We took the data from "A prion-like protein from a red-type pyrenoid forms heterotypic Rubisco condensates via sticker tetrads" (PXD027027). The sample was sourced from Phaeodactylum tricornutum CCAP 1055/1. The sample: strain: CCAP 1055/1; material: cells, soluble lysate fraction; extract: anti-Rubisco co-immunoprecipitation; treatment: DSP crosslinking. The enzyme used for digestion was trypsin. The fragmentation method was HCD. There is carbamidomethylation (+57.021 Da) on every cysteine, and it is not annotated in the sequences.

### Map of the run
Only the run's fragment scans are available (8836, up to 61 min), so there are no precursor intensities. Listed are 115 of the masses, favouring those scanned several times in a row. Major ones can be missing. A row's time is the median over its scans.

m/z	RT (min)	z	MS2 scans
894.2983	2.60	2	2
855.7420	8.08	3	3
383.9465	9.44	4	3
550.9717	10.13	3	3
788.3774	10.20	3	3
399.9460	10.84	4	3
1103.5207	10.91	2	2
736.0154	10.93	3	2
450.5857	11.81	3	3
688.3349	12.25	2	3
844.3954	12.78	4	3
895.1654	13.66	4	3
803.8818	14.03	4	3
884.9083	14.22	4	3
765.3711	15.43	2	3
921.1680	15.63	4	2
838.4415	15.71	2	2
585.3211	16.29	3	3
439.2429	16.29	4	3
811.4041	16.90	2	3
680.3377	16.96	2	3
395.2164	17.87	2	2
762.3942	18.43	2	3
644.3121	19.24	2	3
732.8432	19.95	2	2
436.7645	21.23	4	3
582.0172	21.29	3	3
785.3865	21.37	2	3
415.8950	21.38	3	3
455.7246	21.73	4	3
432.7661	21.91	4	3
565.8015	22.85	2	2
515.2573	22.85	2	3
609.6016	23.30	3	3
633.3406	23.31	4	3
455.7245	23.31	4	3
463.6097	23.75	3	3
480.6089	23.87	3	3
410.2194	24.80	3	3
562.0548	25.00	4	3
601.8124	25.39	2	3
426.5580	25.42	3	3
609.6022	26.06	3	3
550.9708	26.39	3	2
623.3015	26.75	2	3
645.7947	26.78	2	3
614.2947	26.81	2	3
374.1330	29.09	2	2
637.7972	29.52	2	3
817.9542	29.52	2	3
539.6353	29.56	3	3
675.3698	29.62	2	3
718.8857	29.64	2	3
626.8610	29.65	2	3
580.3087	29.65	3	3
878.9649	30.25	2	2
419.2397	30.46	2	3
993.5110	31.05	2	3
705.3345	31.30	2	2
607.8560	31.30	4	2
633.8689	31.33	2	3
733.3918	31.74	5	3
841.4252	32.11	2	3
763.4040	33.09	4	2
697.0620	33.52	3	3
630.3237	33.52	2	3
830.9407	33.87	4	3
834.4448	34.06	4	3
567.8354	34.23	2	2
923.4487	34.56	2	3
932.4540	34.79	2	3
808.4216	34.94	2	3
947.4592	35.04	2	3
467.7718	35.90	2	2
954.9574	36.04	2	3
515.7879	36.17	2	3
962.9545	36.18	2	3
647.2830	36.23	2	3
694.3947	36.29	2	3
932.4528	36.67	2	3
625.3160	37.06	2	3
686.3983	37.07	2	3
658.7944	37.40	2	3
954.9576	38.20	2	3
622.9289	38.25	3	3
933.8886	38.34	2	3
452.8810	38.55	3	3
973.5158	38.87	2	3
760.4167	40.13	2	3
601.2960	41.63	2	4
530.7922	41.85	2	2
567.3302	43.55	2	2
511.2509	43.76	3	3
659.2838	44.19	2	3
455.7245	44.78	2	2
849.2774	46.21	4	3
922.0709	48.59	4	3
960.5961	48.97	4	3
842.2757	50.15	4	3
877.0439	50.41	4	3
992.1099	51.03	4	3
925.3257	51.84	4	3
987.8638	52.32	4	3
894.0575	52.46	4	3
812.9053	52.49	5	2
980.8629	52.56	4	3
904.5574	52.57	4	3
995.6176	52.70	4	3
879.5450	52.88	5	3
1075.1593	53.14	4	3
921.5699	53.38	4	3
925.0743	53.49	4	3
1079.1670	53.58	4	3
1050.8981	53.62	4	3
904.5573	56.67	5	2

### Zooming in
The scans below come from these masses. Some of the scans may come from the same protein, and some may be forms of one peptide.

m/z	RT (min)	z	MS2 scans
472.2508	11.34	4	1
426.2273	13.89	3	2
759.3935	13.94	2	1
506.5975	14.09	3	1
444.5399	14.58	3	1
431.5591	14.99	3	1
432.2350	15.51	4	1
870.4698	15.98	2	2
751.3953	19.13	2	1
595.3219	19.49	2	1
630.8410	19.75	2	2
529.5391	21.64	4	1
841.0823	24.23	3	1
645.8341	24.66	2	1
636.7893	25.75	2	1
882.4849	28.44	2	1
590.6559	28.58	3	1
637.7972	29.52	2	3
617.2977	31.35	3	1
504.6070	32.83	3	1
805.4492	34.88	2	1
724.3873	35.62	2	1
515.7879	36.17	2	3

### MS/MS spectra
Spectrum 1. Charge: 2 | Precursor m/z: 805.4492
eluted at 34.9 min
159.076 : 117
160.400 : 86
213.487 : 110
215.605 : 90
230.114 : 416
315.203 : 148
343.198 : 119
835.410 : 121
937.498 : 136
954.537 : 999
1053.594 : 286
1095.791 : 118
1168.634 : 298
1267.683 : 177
Sequence: TGAIVDVPVGNELLGR
Probability correct: 90%
Annotation: y9 (954.54) | y11 (1168.63) | b2 (159.08) | b3 (230.11) | b4 (343.20) | a4 (315.20)

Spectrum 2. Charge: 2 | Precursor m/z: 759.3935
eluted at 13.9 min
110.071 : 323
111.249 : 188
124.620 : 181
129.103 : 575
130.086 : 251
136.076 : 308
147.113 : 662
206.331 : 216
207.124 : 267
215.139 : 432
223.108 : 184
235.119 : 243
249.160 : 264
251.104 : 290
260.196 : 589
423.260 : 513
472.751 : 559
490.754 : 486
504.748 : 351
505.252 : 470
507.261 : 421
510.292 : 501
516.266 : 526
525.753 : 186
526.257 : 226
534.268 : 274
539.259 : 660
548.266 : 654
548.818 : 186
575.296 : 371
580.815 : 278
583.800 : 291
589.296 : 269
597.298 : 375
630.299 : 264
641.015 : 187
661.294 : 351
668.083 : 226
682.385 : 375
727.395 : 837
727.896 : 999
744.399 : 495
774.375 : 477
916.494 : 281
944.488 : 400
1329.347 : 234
Sequence: LEDM[Oxidation]RIPHSYLK
Probability correct: 99%
Annotation: y1 (147.11) | y2 (260.20) | y3 (423.26) | y4 (510.29) | y6 (744.40) | y9++ (580.82) | b5 (661.29) | b6 (774.38) | b8++ (504.75) | b9++ (548.27) | y1-H2O (129.10) | y1-NH3 (130.09) | y9-CH4SO++ (548.82) | b5-CH4SO (597.30) | b8-CH4SO (944.49) | b9-H2O++ (539.26) | a2 (215.14) | p-CH4SO++ (727.40) | Imm-H (110.07) | Imm-Y (136.08) | p-CH4SO++ isotope (727.90)

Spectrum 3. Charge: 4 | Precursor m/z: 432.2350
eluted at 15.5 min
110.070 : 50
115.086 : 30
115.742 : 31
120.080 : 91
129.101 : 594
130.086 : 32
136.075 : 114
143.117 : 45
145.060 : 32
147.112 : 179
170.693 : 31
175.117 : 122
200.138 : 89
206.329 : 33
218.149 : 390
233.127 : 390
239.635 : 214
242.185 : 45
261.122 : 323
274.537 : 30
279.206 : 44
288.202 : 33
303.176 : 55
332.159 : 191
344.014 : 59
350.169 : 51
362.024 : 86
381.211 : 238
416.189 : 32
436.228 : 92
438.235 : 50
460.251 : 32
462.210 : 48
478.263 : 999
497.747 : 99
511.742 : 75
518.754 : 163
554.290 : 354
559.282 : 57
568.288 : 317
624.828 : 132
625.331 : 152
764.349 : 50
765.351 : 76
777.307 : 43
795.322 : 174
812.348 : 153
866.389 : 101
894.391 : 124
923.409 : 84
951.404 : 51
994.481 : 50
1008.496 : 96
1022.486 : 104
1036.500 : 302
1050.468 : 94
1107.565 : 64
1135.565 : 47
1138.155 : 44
Sequence: IKSDRYESGVIPYAK
Probability correct: 99%
Annotation: y1 (147.11) | y2 (218.15) | y3 (381.21) | y4 (478.26) | y4++ (239.64) | b2 (242.19) | b9 (1036.50) | b9++ (518.75) | b10 (1135.57) | b10++ (568.29) | b11++ (624.83) | y1-H2O (129.10) | y1-NH3 (130.09) | y2-H2O (200.14) | y4-H2O (460.25) | b10-H2O++ (559.28) | a10 (1107.57) | int SG (145.06) | int PY-CO (233.13) | int PY (261.12) | int PYA (332.16) | Imm-Y (136.08) | b11++ isotope (625.33)

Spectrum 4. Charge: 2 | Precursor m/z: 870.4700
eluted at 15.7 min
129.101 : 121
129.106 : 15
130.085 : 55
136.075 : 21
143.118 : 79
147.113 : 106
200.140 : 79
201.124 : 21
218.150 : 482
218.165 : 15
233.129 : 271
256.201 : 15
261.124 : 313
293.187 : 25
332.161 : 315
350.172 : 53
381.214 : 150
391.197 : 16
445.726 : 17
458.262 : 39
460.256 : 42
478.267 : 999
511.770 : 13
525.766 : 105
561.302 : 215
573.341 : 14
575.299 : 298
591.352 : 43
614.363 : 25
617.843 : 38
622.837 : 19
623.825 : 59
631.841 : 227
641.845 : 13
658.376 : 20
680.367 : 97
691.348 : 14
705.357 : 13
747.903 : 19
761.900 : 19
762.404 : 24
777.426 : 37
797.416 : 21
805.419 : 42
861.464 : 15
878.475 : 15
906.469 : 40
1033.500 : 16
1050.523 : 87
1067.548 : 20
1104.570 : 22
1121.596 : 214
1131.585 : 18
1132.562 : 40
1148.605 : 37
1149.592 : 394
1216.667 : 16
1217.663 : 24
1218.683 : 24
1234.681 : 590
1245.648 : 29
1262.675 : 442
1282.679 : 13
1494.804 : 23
Compared with scan 3, the neutral mass is about 14.01 Da heavier. Recurring here: scan 3's y1, y2, y3 and y4. Moved by the same mass, divided by the ion's charge: scan 3's b2 to 256.20, b9 to 1050.52, b9++ to 525.77, b10 to 1149.59, b10++ to 575.30.
Sequence: IK[Methyl]SDRYESGVIPYAK
Probability correct: 85%
Annotation: y1 (147.11) | y2 (218.15) | y3 (381.21) | y4 (478.27) | y5 (591.35) | y11 (1282.68) | y11++ (641.85) | b2 (256.20) | b4 (458.26) | b5 (614.36) | b6 (777.43) | b7 (906.47) | b9 (1050.52) | b9++ (525.77) | b10 (1149.59) | b10++ (575.30) | b11 (1262.68) | b11++ (631.84) | b12++ (680.37) | b13++ (761.90) | b14++ (797.42) | y1-H2O (129.10) | y1-NH3 (130.09) | y2-H2O (200.14) | y2-NH3 (201.12) | y4-H2O (460.26) | y14-NH3++ (805.42) | b9-NH3 (1033.50) | b10-H2O (1131.59) | b10-NH3 (1132.56) | b11-NH3 (1245.65) | b11-H2O++ (622.84) | a7 (878.48) | a10 (1121.60) | a11 (1234.68) | p-H2O++ (861.46) | int PY-CO (233.13) | int PY (261.12) | int PYA (332.16) | Imm-Y (136.08) | b13++ isotope (762.40)

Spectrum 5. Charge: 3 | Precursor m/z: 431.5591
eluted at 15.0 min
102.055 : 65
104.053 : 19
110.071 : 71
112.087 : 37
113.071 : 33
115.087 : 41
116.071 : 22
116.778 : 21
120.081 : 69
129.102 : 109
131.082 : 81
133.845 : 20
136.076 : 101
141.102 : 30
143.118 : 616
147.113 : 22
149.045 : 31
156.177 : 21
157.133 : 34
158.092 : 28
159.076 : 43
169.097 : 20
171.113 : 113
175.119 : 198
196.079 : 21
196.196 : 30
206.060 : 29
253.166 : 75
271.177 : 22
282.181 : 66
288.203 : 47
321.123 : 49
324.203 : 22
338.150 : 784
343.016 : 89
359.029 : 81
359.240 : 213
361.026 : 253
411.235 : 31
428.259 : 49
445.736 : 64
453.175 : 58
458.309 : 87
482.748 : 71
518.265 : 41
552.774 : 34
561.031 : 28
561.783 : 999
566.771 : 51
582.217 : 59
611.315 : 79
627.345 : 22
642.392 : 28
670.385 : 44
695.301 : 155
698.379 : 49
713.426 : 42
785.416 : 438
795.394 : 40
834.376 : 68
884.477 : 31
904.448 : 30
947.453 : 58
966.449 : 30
Sequence: AVSALRLEDM[Dioxidation]R
Probability correct: 90%
Annotation: y1 (175.12) | y2 (338.15) | y3 (453.18) | y4 (582.22) | y5 (695.30) | y7++ (482.75) | y8++ (518.27) | y9++ (561.78) | y10++ (611.32) | b2 (171.11) | y1-NH3 (158.09) | y2-NH3 (321.12) | y6-NH3 (834.38) | y7-NH3 (947.45) | y9-H2O++ (552.77) | a2 (143.12) | int SA-CO (131.08) | int SA (159.08) | int SALR (428.26) | Imm-E (102.06) | Imm-M (104.05) | Imm-R-NH3 (112.09)

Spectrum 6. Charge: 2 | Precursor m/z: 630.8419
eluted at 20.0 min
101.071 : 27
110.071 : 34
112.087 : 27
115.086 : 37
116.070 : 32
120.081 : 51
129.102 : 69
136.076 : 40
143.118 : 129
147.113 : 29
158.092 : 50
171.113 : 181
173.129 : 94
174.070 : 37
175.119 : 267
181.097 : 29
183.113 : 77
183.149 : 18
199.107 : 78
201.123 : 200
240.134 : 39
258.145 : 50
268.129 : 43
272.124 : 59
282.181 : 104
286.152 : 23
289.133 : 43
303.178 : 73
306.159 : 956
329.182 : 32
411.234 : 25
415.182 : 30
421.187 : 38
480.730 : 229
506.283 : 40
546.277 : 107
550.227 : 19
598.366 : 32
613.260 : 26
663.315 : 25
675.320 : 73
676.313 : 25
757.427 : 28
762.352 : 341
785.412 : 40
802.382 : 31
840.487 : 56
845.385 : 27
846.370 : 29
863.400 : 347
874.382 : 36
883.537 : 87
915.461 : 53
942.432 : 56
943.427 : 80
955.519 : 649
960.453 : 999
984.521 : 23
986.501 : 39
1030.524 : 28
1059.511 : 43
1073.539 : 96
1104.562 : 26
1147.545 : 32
Against scan 5, this peptide measures about 31.99 Da lighter. Recurring here: scan 5's b2 and y1. Shifted by that mass: that scan's y2 to 306.16, y3 to 421.19, y4 to 550.23, y5 to 663.32.
Sequence: AVSALRLEDMR
Probability correct: 99%
Annotation: y1 (175.12) | y2 (306.16) | y3 (421.19) | y4 (550.23) | y5 (663.32) | b2 (171.11) | b3 (258.15) | b4 (329.18) | b6 (598.37) | b8 (840.49) | b9 (955.52) | y1-NH3 (158.09) | y2-NH3 (289.13) | y6-NH3 (802.38) | y8-NH3 (986.50) | y9-NH3 (1073.54) | b3-H2O (240.13) | a2 (143.12) | Imm-R-NH3 (112.09)

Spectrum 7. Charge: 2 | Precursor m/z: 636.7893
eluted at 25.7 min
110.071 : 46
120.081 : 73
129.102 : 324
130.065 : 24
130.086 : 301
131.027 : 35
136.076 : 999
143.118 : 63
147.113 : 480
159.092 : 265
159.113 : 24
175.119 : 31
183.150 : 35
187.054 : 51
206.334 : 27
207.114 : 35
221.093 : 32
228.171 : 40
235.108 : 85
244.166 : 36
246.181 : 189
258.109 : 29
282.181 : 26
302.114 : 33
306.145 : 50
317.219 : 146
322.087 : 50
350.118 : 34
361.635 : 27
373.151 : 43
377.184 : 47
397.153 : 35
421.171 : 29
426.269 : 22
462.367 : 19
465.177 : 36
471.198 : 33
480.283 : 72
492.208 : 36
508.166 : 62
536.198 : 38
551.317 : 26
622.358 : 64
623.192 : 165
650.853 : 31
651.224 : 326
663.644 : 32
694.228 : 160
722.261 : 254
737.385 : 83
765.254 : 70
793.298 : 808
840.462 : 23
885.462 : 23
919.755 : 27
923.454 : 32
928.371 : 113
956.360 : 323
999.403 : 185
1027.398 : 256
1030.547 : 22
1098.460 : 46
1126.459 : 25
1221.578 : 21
Sequence: no confident match

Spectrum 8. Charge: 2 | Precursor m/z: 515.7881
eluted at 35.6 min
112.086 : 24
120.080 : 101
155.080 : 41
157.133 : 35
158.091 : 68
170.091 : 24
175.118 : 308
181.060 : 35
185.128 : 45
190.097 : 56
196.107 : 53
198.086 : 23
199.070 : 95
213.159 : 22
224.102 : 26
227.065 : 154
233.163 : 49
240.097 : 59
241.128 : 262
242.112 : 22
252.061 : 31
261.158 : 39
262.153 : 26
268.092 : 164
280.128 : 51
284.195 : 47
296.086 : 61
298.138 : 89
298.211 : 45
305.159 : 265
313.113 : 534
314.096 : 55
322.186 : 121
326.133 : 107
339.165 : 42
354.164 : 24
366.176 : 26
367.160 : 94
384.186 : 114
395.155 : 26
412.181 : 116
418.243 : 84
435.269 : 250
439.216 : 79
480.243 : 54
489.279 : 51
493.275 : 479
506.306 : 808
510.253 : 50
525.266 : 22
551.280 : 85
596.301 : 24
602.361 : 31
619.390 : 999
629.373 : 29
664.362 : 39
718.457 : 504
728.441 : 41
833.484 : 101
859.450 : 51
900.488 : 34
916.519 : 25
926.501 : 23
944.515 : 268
Sequence: NT[Dehydrated]DVLALFR
Probability correct: 85%
Annotation: y1 (175.12) | y2 (322.19) | y3 (435.27) | y4 (506.31) | y5 (619.39) | y6 (718.46) | y7 (833.48) | y8 (916.52) | b2 (198.09) | b3 (313.11) | b4 (412.18) | b5 (525.27) | b6 (596.30) | y1-NH3 (158.09) | y2-NH3 (305.16) | y3-NH3 (418.24) | y4-NH3 (489.28) | y5-NH3 (602.36) | b2-NH3 (181.06) | b3-NH3 (296.09) | b4-NH3 (395.16) | a2 (170.09) | a4 (384.19) | int LA-CO (157.13) | int LA (185.13) | int T[Dehydrated]D (199.07) | int VL (213.16) | int LF-CO (233.16) | int LF (261.16) | int T[Dehydrated]DV-H2O (280.13) | int VLA (284.20) | int T[Dehydrated]DV (298.14) | int LAL (298.21) | Imm-R-NH3 (112.09) | Imm-F (120.08)

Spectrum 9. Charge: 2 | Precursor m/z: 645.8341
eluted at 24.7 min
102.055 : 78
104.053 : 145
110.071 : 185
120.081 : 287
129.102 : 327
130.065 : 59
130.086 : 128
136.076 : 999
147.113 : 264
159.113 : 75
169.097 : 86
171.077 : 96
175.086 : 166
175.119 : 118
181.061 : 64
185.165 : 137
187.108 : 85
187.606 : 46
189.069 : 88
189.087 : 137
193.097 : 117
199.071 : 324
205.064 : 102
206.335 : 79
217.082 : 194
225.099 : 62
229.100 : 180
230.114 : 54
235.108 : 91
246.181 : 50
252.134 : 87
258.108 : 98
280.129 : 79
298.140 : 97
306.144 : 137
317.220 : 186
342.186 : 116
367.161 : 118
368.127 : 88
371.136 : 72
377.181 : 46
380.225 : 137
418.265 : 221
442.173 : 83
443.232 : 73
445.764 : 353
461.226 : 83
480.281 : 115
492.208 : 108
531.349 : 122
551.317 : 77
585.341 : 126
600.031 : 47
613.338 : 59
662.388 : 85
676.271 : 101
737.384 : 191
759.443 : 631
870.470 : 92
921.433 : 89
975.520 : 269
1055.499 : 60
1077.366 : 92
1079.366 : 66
Sequence: ESVSEPMLTGLK
Probability correct: 99%
Annotation: y1 (147.11) | y3 (317.22) | y4 (418.27) | y5 (531.35) | y6 (662.39) | y7 (759.44) | y7++ (380.23) | y9 (975.52) | b2 (217.08) | y1-H2O (129.10) | y1-NH3 (130.09) | y8-H2O (870.47) | b2-H2O (199.07) | b3-H2O (298.14) | a1 (102.06) | a2 (189.09) | int PML (342.19) | int PMLT (443.23) | int PMLTGL (613.34) | Imm-M (104.05)

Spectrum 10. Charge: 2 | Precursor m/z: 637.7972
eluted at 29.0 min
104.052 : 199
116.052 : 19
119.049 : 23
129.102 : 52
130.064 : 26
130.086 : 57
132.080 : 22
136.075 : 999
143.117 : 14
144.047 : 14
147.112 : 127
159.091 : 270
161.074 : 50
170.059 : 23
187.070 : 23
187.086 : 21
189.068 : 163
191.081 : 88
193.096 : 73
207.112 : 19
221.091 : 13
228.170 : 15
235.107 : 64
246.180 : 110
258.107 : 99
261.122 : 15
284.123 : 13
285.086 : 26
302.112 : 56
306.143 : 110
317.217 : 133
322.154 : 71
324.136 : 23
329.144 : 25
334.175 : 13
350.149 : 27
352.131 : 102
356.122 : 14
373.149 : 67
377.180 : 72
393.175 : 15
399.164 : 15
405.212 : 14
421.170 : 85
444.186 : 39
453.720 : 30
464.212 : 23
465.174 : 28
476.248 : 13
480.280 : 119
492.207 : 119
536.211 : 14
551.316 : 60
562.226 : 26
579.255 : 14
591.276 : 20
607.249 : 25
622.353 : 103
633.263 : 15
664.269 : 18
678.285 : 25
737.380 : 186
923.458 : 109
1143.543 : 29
Sequence: MGYWDAAYAVK
Probability correct: 99%
Annotation: y1 (147.11) | y2 (246.18) | y3 (317.22) | y4 (480.28) | y5 (551.32) | y6 (622.35) | y7 (737.38) | y8 (923.46) | y10 (1143.54) | b2 (189.07) | b3 (352.13) | y1-H2O (129.10) | y1-NH3 (130.09) | y2-H2O (228.17) | y8-NH3++ (453.72) | a2 (161.07) | a3 (324.14) | int DA (187.07) | int GY-CO (193.10) | int AY-CO (207.11) | int GY (221.09) | int AY (235.11) | int DAA (258.11) | int WD (302.11) | int AAY (306.14) | int YW-CO (322.15) | int YAV (334.18) | int YW (350.15) | int WDA (373.15) | int AAYA (377.18) | int AYAV (405.21) | int DAAY (421.17) | int WDAA (444.19) | int YWD (465.17) | int YWDA (536.21) | Imm-M (104.05) | Imm-Y (136.08) | Imm-W (159.09)

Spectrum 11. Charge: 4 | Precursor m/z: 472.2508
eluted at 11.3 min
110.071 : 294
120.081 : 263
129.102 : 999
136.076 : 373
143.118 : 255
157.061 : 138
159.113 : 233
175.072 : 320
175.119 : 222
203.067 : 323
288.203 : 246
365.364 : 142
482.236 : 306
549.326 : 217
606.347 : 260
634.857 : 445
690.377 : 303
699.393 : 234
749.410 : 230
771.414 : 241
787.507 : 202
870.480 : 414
Sequence: VSDSTQGNKVVFK[Methyl]SYGR
Probability correct: 85%
Annotation: y1 (175.12) | y4 (482.24) | y6 (771.41) | y7 (870.48) | y9++ (549.33) | y10++ (606.35) | y11++ (634.86) | y13++ (749.41) | y12-NH3++ (690.38) | a2 (159.11) | int SD-CO (175.07) | int SD (203.07) | Imm-F (120.08) | Imm-Y (136.08)

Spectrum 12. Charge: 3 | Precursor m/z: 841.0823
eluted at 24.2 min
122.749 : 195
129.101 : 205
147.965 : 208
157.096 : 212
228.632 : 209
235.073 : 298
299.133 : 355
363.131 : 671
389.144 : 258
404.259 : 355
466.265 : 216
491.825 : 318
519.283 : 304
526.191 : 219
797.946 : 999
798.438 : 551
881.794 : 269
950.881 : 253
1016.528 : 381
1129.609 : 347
Sequence: M[Oxidation]SQYQADSPPSLALQQQIDRTK
Probability correct: 90%
Annotation: y3 (404.26) | y4 (519.28) | y8 (1016.53) | y9 (1129.61) | y14++ (797.95) | b2 (235.07) | b3 (363.13) | b4 (526.19) | y1-H2O (129.10) | b3-CH4SO (299.13) | int PPSLA (466.27)

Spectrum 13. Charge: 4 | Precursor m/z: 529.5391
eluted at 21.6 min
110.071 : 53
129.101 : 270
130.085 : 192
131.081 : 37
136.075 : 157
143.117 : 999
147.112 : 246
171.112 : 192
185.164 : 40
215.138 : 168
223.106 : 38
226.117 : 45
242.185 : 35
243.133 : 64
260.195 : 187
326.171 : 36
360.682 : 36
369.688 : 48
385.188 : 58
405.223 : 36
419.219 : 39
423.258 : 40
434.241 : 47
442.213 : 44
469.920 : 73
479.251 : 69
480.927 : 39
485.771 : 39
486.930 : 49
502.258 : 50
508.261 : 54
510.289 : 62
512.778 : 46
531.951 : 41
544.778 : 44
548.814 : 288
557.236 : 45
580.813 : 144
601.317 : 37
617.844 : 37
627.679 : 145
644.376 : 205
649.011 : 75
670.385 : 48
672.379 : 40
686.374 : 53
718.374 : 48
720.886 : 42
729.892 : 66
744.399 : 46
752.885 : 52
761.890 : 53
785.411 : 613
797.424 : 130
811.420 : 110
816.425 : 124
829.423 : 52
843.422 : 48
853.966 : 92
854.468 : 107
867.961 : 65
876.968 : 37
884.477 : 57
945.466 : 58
Against scan 2, the neutral mass is about 597.35 Da heavier. Recurring here: that scan's y1, y2, y3, y4, y6 and y9++.
Sequence: AVSALRLEDM[Oxidation]RIPHSYLK
Probability correct: 90%
Annotation: y1 (147.11) | y2 (260.20) | y3 (423.26) | y4 (510.29) | y6 (744.40) | y9++ (580.81) | y16+++ (649.01) | b2 (171.11) | b12++ (686.37) | y1-H2O (129.10) | y1-NH3 (130.09) | y2-H2O (242.19) | y9-CH4SO++ (548.81) | a2 (143.12) | Imm-H (110.07) | Imm-Y (136.08)

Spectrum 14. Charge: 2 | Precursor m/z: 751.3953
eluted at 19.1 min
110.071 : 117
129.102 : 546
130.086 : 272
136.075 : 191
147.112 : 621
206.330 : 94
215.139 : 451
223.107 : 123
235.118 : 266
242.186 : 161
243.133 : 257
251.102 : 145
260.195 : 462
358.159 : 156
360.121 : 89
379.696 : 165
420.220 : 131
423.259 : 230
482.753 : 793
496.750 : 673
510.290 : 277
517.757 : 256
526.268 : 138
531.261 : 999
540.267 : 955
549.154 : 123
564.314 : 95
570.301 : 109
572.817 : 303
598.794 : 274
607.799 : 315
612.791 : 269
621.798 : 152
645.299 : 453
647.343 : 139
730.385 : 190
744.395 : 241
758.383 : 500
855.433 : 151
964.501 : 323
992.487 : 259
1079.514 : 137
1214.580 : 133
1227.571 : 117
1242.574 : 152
Compared with scan 2, the neutral mass is about 16.00 Da lighter. Shared peaks include scan 2's y1, y2, y3, y4 and y6. Moved by the same mass, divided by the ion's charge: that scan's b5 to 645.30, b6 to 758.38, b8++ to 496.75, b9++ to 540.27, y9++ to 572.82.
Sequence: LEDMRIPHSYLK
Probability correct: 99%
Annotation: y1 (147.11) | y2 (260.20) | y3 (423.26) | y4 (510.29) | y5 (647.34) | y6 (744.40) | y9++ (572.82) | b2 (243.13) | b3 (358.16) | b5 (645.30) | b6 (758.38) | b6++ (379.70) | b7 (855.43) | b8 (992.49) | b8++ (496.75) | b9++ (540.27) | b10++ (621.80) | y1-H2O (129.10) | y1-NH3 (130.09) | y2-H2O (242.19) | b9-H2O++ (531.26) | b10-H2O++ (612.79) | a2 (215.14) | a6 (730.39) | a8 (964.50) | int SY-CO (223.11) | int PH (235.12) | int SY (251.10) | Imm-H (110.07) | Imm-Y (136.08)

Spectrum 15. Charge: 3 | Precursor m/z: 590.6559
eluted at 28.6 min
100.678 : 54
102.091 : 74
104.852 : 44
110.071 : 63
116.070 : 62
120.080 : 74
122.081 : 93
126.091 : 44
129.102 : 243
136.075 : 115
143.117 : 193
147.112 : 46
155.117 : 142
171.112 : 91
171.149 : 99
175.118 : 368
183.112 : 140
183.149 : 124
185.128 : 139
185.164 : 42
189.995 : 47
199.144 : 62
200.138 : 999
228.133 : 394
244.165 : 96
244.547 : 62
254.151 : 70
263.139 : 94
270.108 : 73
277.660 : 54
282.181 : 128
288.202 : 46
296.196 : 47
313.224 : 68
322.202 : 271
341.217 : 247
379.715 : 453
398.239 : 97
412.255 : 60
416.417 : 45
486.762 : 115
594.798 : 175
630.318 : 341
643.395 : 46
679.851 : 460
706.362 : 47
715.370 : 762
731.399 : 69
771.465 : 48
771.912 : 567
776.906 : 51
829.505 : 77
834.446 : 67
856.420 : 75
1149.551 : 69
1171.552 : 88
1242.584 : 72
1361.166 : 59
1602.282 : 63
Sequence: NLLAVASEVDDRGAAIR
Probability correct: 99%
Annotation: y1 (175.12) | y2 (288.20) | y6 (643.40) | y6++ (322.20) | y7++ (379.72) | y9++ (486.76) | y11++ (594.80) | y12++ (630.32) | y13++ (679.85) | y14++ (715.37) | y15++ (771.91) | b2 (228.13) | b3 (341.22) | b4 (412.26) | b14++ (706.36) | y8-NH3 (856.42) | a2 (200.14) | a3 (313.22) | int AV-CO (143.12) | int AV (171.11) | int LA (185.13)

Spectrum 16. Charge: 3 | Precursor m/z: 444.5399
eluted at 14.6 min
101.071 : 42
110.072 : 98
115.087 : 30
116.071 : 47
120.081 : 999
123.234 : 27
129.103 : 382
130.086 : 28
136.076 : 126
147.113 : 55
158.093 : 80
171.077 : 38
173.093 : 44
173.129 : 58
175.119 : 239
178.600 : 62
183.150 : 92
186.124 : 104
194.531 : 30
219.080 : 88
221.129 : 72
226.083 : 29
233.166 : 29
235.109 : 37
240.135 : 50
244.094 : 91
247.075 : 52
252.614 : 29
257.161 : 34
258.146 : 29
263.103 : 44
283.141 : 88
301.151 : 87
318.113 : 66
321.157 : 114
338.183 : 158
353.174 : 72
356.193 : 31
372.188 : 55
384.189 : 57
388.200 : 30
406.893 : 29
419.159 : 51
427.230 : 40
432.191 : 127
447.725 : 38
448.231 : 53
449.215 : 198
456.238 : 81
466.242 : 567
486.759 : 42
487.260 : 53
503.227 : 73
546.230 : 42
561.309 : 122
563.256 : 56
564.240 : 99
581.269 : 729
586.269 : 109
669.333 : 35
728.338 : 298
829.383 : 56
Sequence: GKDMATFDQYR
Probability correct: 99%
Annotation: y1 (175.12) | y2 (338.18) | y3 (466.24) | y4 (581.27) | y5 (728.34) | y6 (829.38) | b2 (186.12) | b3 (301.15) | b4 (432.19) | b5 (503.23) | y1-NH3 (158.09) | y2-NH3 (321.16) | y3-H2O (448.23) | y3-NH3 (449.22) | y4-H2O (563.26) | y4-NH3 (564.24) | b3-H2O (283.14) | b6-H2O (586.27) | int AT (173.09) | int DM-CO (219.08) | int FD-CO (235.11) | int DQ (244.09) | int DM (247.08) | int FD (263.10) | int DMA (318.11) | int DMAT (419.16) | Imm-Q (101.07) | Imm-F (120.08) | Imm-Y (136.08)

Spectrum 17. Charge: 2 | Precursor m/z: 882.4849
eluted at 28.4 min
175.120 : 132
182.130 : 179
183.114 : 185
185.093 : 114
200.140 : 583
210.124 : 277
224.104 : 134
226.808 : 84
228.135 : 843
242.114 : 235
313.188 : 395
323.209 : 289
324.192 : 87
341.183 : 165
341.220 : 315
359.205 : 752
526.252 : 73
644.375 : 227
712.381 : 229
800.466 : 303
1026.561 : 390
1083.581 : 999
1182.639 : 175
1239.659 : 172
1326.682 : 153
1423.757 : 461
Sequence: QVLPSGVGPEGVTAIPSR
Probability correct: 99%
Annotation: y1 (175.12) | y3 (359.21) | y6 (644.38) | y8 (800.47) | y10 (1026.56) | y11 (1083.58) | y12 (1182.64) | y13 (1239.66) | y15 (1423.76) | y15++ (712.38) | b2 (228.14) | b3 (341.22) | b2-H2O (210.12) | b3-H2O (323.21) | b3-NH3 (324.19) | a2 (200.14) | int PS (185.09) | int PSG-H2O (224.10) | int PSG (242.11) | int PSGV (341.18)

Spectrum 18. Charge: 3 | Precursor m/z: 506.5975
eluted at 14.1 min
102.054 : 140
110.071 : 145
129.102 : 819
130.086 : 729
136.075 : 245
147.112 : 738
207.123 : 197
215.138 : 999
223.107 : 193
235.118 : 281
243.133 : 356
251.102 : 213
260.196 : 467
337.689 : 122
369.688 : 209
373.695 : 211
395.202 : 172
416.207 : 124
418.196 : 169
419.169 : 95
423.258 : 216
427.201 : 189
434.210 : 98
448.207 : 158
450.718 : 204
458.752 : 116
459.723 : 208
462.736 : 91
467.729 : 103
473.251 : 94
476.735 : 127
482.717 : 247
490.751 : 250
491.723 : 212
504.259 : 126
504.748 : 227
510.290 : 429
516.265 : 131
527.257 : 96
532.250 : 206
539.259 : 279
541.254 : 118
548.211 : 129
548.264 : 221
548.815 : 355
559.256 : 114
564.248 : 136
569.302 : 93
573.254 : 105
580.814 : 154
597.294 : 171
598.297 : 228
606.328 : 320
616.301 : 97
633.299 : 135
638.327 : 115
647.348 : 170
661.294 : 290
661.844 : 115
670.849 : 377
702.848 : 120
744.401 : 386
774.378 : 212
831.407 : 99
The same neutral mass as scan 2, at another charge and at about the same time. Recurring here: scan 2's b8++, b9++, y1, y2, y3, y4, y6 and y9++.
Sequence: LEDM[Oxidation]RIPHSYLK
Probability correct: 99%
Annotation: y1 (147.11) | y2 (260.20) | y3 (423.26) | y4 (510.29) | y5 (647.35) | y6 (744.40) | y9++ (580.81) | y10++ (638.33) | y11++ (702.85) | b2 (243.13) | b5 (661.29) | b6 (774.38) | b8++ (504.75) | b9++ (548.26) | y1-H2O (129.10) | y1-NH3 (130.09) | y9-CH4SO++ (548.82) | y10-CH4SO++ (606.33) | y11-CH4SO++ (670.85) | b5-CH4SO (597.29) | b9-H2O++ (539.26) | a2 (215.14) | a5 (633.30) | int PH-CO (207.12) | int SY-CO (223.11) | int PH (235.12) | int SY (251.10) | int DM[Oxidation]R (419.17) | int DM[Oxidation]RI (532.25) | int EDM[Oxidation]R (548.21) | int PHSYL (598.30) | Imm-E (102.05) | Imm-H (110.07) | Imm-Y (136.08)

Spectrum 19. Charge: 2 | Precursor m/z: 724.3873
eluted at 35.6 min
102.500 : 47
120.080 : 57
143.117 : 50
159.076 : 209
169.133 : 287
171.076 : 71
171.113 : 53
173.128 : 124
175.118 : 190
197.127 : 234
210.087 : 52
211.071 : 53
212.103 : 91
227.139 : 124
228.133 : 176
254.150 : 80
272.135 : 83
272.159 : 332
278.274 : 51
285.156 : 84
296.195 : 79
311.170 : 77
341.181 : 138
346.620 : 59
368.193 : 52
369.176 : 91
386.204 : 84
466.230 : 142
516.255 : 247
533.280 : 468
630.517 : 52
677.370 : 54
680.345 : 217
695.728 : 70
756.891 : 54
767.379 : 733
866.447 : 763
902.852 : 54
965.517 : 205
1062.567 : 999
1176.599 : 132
Sequence: TGLNPVVSFPFNR
Probability correct: 99%
Annotation: y1 (175.12) | y4 (533.28) | y5 (680.35) | y6 (767.38) | y7 (866.45) | y8 (965.52) | y9 (1062.57) | y10 (1176.60) | b2 (159.08) | b3 (272.16) | b4 (386.20) | y2-NH3 (272.14) | y4-NH3 (516.26) | b3-H2O (254.15) | b4-H2O (368.19) | b4-NH3 (369.18) | b5-NH3 (466.23) | int GL-CO (143.12) | int PV-CO (169.13) | int GL (171.11) | int PV (197.13) | int NP (212.10) | int LN (228.13) | int GLN (285.16) | int PVV (296.20) | int NPV (311.17) | Imm-F (120.08)

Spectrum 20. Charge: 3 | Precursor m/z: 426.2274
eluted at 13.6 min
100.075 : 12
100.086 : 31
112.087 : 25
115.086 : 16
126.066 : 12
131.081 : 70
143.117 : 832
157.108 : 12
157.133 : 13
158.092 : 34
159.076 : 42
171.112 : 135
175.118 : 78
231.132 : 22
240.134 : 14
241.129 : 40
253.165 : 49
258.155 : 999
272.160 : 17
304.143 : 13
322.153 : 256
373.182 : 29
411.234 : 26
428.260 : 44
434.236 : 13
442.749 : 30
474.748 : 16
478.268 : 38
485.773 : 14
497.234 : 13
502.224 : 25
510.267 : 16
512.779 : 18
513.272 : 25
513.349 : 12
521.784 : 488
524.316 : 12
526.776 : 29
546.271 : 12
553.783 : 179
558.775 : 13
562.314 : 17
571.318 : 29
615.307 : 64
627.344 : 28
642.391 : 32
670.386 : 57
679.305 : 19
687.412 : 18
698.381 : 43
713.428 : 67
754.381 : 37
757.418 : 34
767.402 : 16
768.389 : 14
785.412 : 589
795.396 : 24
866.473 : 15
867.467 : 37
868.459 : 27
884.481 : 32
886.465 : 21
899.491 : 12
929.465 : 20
Against scan 6, this peptide measures about 15.99 Da heavier. The peaks in common include scan 6's b2 and y1. Moved by the same mass: scan 6's y2 to 322.15, y5 to 679.31.
Sequence: AVSALRLEDM[Oxidation]R
Probability correct: 99%
Annotation: y1 (175.12) | y2 (322.15) | y5 (679.31) | y7++ (474.75) | y8++ (510.27) | y9++ (553.78) | b2 (171.11) | y1-H2O (157.11) | y1-NH3 (158.09) | y2-CH4SO (258.16) | y2-H2O (304.14) | y3-CH4SO (373.18) | y4-CH4SO (502.22) | y5-CH4SO (615.31) | y7-CH4SO++ (442.75) | y8-CH4SO++ (478.27) | y9-CH4SO++ (521.78) | b3-H2O (240.13) | a2 (143.12) | int SAL (272.16) | int SALR (428.26) | Imm-R-NH3 (112.09)

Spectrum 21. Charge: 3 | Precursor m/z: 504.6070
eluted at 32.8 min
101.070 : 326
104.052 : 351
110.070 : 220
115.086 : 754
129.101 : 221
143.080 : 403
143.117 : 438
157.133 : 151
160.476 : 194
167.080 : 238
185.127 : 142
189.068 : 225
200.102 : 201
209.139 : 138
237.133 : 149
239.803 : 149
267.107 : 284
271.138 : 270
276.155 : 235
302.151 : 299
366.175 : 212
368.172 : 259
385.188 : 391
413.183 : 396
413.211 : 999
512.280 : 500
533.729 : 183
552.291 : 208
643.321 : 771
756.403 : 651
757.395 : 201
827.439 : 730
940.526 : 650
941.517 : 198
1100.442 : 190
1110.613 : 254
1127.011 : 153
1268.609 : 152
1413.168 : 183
Sequence: AAQMGILALMVHEK
Probability correct: 99%
Annotation: y2 (276.16) | y3 (413.21) | y4 (512.28) | y5 (643.32) | y7 (827.44) | y8 (940.53) | y10 (1110.61) | b2 (143.08) | b3 (271.14) | b8 (756.40) | y1-H2O (129.10) | a2 (115.09) | int LA-CO (157.13) | int LA (185.13) | int MG (189.07) | int AQ (200.10) | int VH-CO (209.14) | int VH (237.13) | int HE (267.11) | int MGI (302.15) | int VHE (366.18) | int MVH (368.17) | Imm-Q (101.07) | Imm-M (104.05) | Imm-H (110.07)

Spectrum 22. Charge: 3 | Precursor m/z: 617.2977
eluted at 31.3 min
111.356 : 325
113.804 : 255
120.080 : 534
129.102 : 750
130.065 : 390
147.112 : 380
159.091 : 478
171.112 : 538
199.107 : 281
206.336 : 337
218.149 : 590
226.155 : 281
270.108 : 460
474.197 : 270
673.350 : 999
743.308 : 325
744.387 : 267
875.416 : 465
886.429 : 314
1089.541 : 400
Sequence: TPGDFGWTLMAPKDDAK
Probability correct: 90%
Annotation: y1 (147.11) | y2 (218.15) | y6 (673.35) | y7 (744.39) | b2 (199.11) | y1-H2O (129.10) | b7-H2O (743.31) | a2 (171.11) | int PK (226.16) | int PGD (270.11) | int PGDFG (474.20) | Imm-F (120.08) | Imm-W (159.09)

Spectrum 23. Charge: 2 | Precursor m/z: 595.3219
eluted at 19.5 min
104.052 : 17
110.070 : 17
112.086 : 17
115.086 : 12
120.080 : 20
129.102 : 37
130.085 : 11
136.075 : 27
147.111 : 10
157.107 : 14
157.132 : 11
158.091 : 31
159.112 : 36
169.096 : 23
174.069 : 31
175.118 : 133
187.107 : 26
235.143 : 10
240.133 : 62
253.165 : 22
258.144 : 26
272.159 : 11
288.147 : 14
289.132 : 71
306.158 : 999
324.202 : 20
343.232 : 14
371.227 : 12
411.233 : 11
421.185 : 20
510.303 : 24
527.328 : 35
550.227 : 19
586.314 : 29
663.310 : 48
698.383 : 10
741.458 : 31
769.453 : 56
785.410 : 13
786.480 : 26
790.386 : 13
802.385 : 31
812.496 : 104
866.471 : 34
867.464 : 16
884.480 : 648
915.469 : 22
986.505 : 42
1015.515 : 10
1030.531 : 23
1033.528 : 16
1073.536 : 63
Compared with scan 6, this peptide measures about 71.04 Da lighter. Shared peaks include that scan's y1, y2, y3, y4 and y5. Moved by the same mass: scan 6's b3 to 187.11 (b2 here), b4 to 258.14 (b3 here), b6 to 527.33 (b5 here), b8 to 769.45 (b7 here), b9 to 884.48 (b8 here).
Sequence: VSALRLEDMR
Probability correct: 99%
Annotation: y1 (175.12) | y2 (306.16) | y3 (421.19) | y4 (550.23) | y5 (663.31) | b2 (187.11) | b3 (258.14) | b4 (371.23) | b5 (527.33) | b7 (769.45) | b8 (884.48) | b9 (1015.52) | y1-H2O (157.11) | y1-NH3 (158.09) | y2-H2O (288.15) | y2-NH3 (289.13) | y6-NH3 (802.39) | y7-NH3 (915.47) | y8-NH3 (986.51) | y9-NH3 (1073.54) | b2-H2O (169.10) | b3-H2O (240.13) | b5-NH3 (510.30) | b8-H2O (866.47) | a2 (159.11) | a4 (343.23) | a7 (741.46) | p-H2O++ (586.31) | int SAL (272.16) | Imm-M (104.05) | Imm-R-NH3 (112.09)

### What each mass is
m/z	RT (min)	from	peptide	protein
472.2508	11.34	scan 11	VSDSTQGNKVVFK[Methyl]SYGR	Uncharacterized protein (B7G9R3)
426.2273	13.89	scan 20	AVSALRLEDM[Oxidation]R	rbcL
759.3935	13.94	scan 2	LEDM[Oxidation]RIPHSYLK	rbcL
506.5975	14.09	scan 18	LEDM[Oxidation]RIPHSYLK	rbcL
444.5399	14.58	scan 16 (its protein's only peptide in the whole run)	GKDMATFDQYR	Lhcf14 (rests on one peptide)
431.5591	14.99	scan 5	AVSALRLEDM[Dioxidation]R	rbcL
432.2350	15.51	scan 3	IKSDRYESGVIPYAK	rbcL
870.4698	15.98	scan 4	IK[Methyl]SDRYESGVIPYAK	rbcL
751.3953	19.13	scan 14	LEDMRIPHSYLK	rbcL
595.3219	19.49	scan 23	VSALRLEDMR	rbcL
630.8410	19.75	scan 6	AVSALRLEDMR	rbcL
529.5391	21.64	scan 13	AVSALRLEDM[Oxidation]RIPHSYLK	rbcL
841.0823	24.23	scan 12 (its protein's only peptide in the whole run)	M[Oxidation]SQYQADSPPSLALQQQIDRTK	psaF (rests on one peptide)
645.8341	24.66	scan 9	ESVSEPMLTGLK	Atp1
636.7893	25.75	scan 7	unknown	-
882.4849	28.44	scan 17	QVLPSGVGPEGVTAIPSR	Phytase-like domain-containing protein (B7G4A0)
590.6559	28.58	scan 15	NLLAVASEVDDRGAAIR	Phytase-like domain-containing protein (B7G4A0)
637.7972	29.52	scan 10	MGYWDAAYAVK	rbcL
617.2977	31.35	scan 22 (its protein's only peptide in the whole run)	TPGDFGWTLMAPKDDAK	Lhcr14 (rests on one peptide)
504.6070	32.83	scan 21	AAQMGILALMVHEK	Lhcf8
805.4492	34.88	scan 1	TGAIVDVPVGNELLGR	Atp1
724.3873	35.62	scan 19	TGLNPVVSFPFNR	Uncharacterized protein (B7G9R3)
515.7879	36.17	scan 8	NT[Dehydrated]DVLALFR	rbcL

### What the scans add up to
- Scans 1 and 9: 2 peptides of ATP synthase subunit alpha (Atp1, B7G531). These scans cover residues 130-145 and 179-190 of its 544 residues.
- Scans 2, 3, 4, 5, 6, 8, 10, 13, 14, 18, 20 and 23: 7 peptides of Ribulose bisphosphate carboxylase large chain (rbcL, Q9TK52). These scans cover residues 11-45 and 133-150 of its 490 residues.
- Scans 11 and 19: 2 peptides of Uncharacterized protein (PHATRDRAFT_55010, B7G9R3). These scans cover residues 112-128 and 338-350 of its 843 residues.
- Scans 15 and 17: 2 peptides of Phytase-like domain-containing protein (PHATRDRAFT_47612, B7G4A0). These scans cover residues 383-417 of its 793 residues.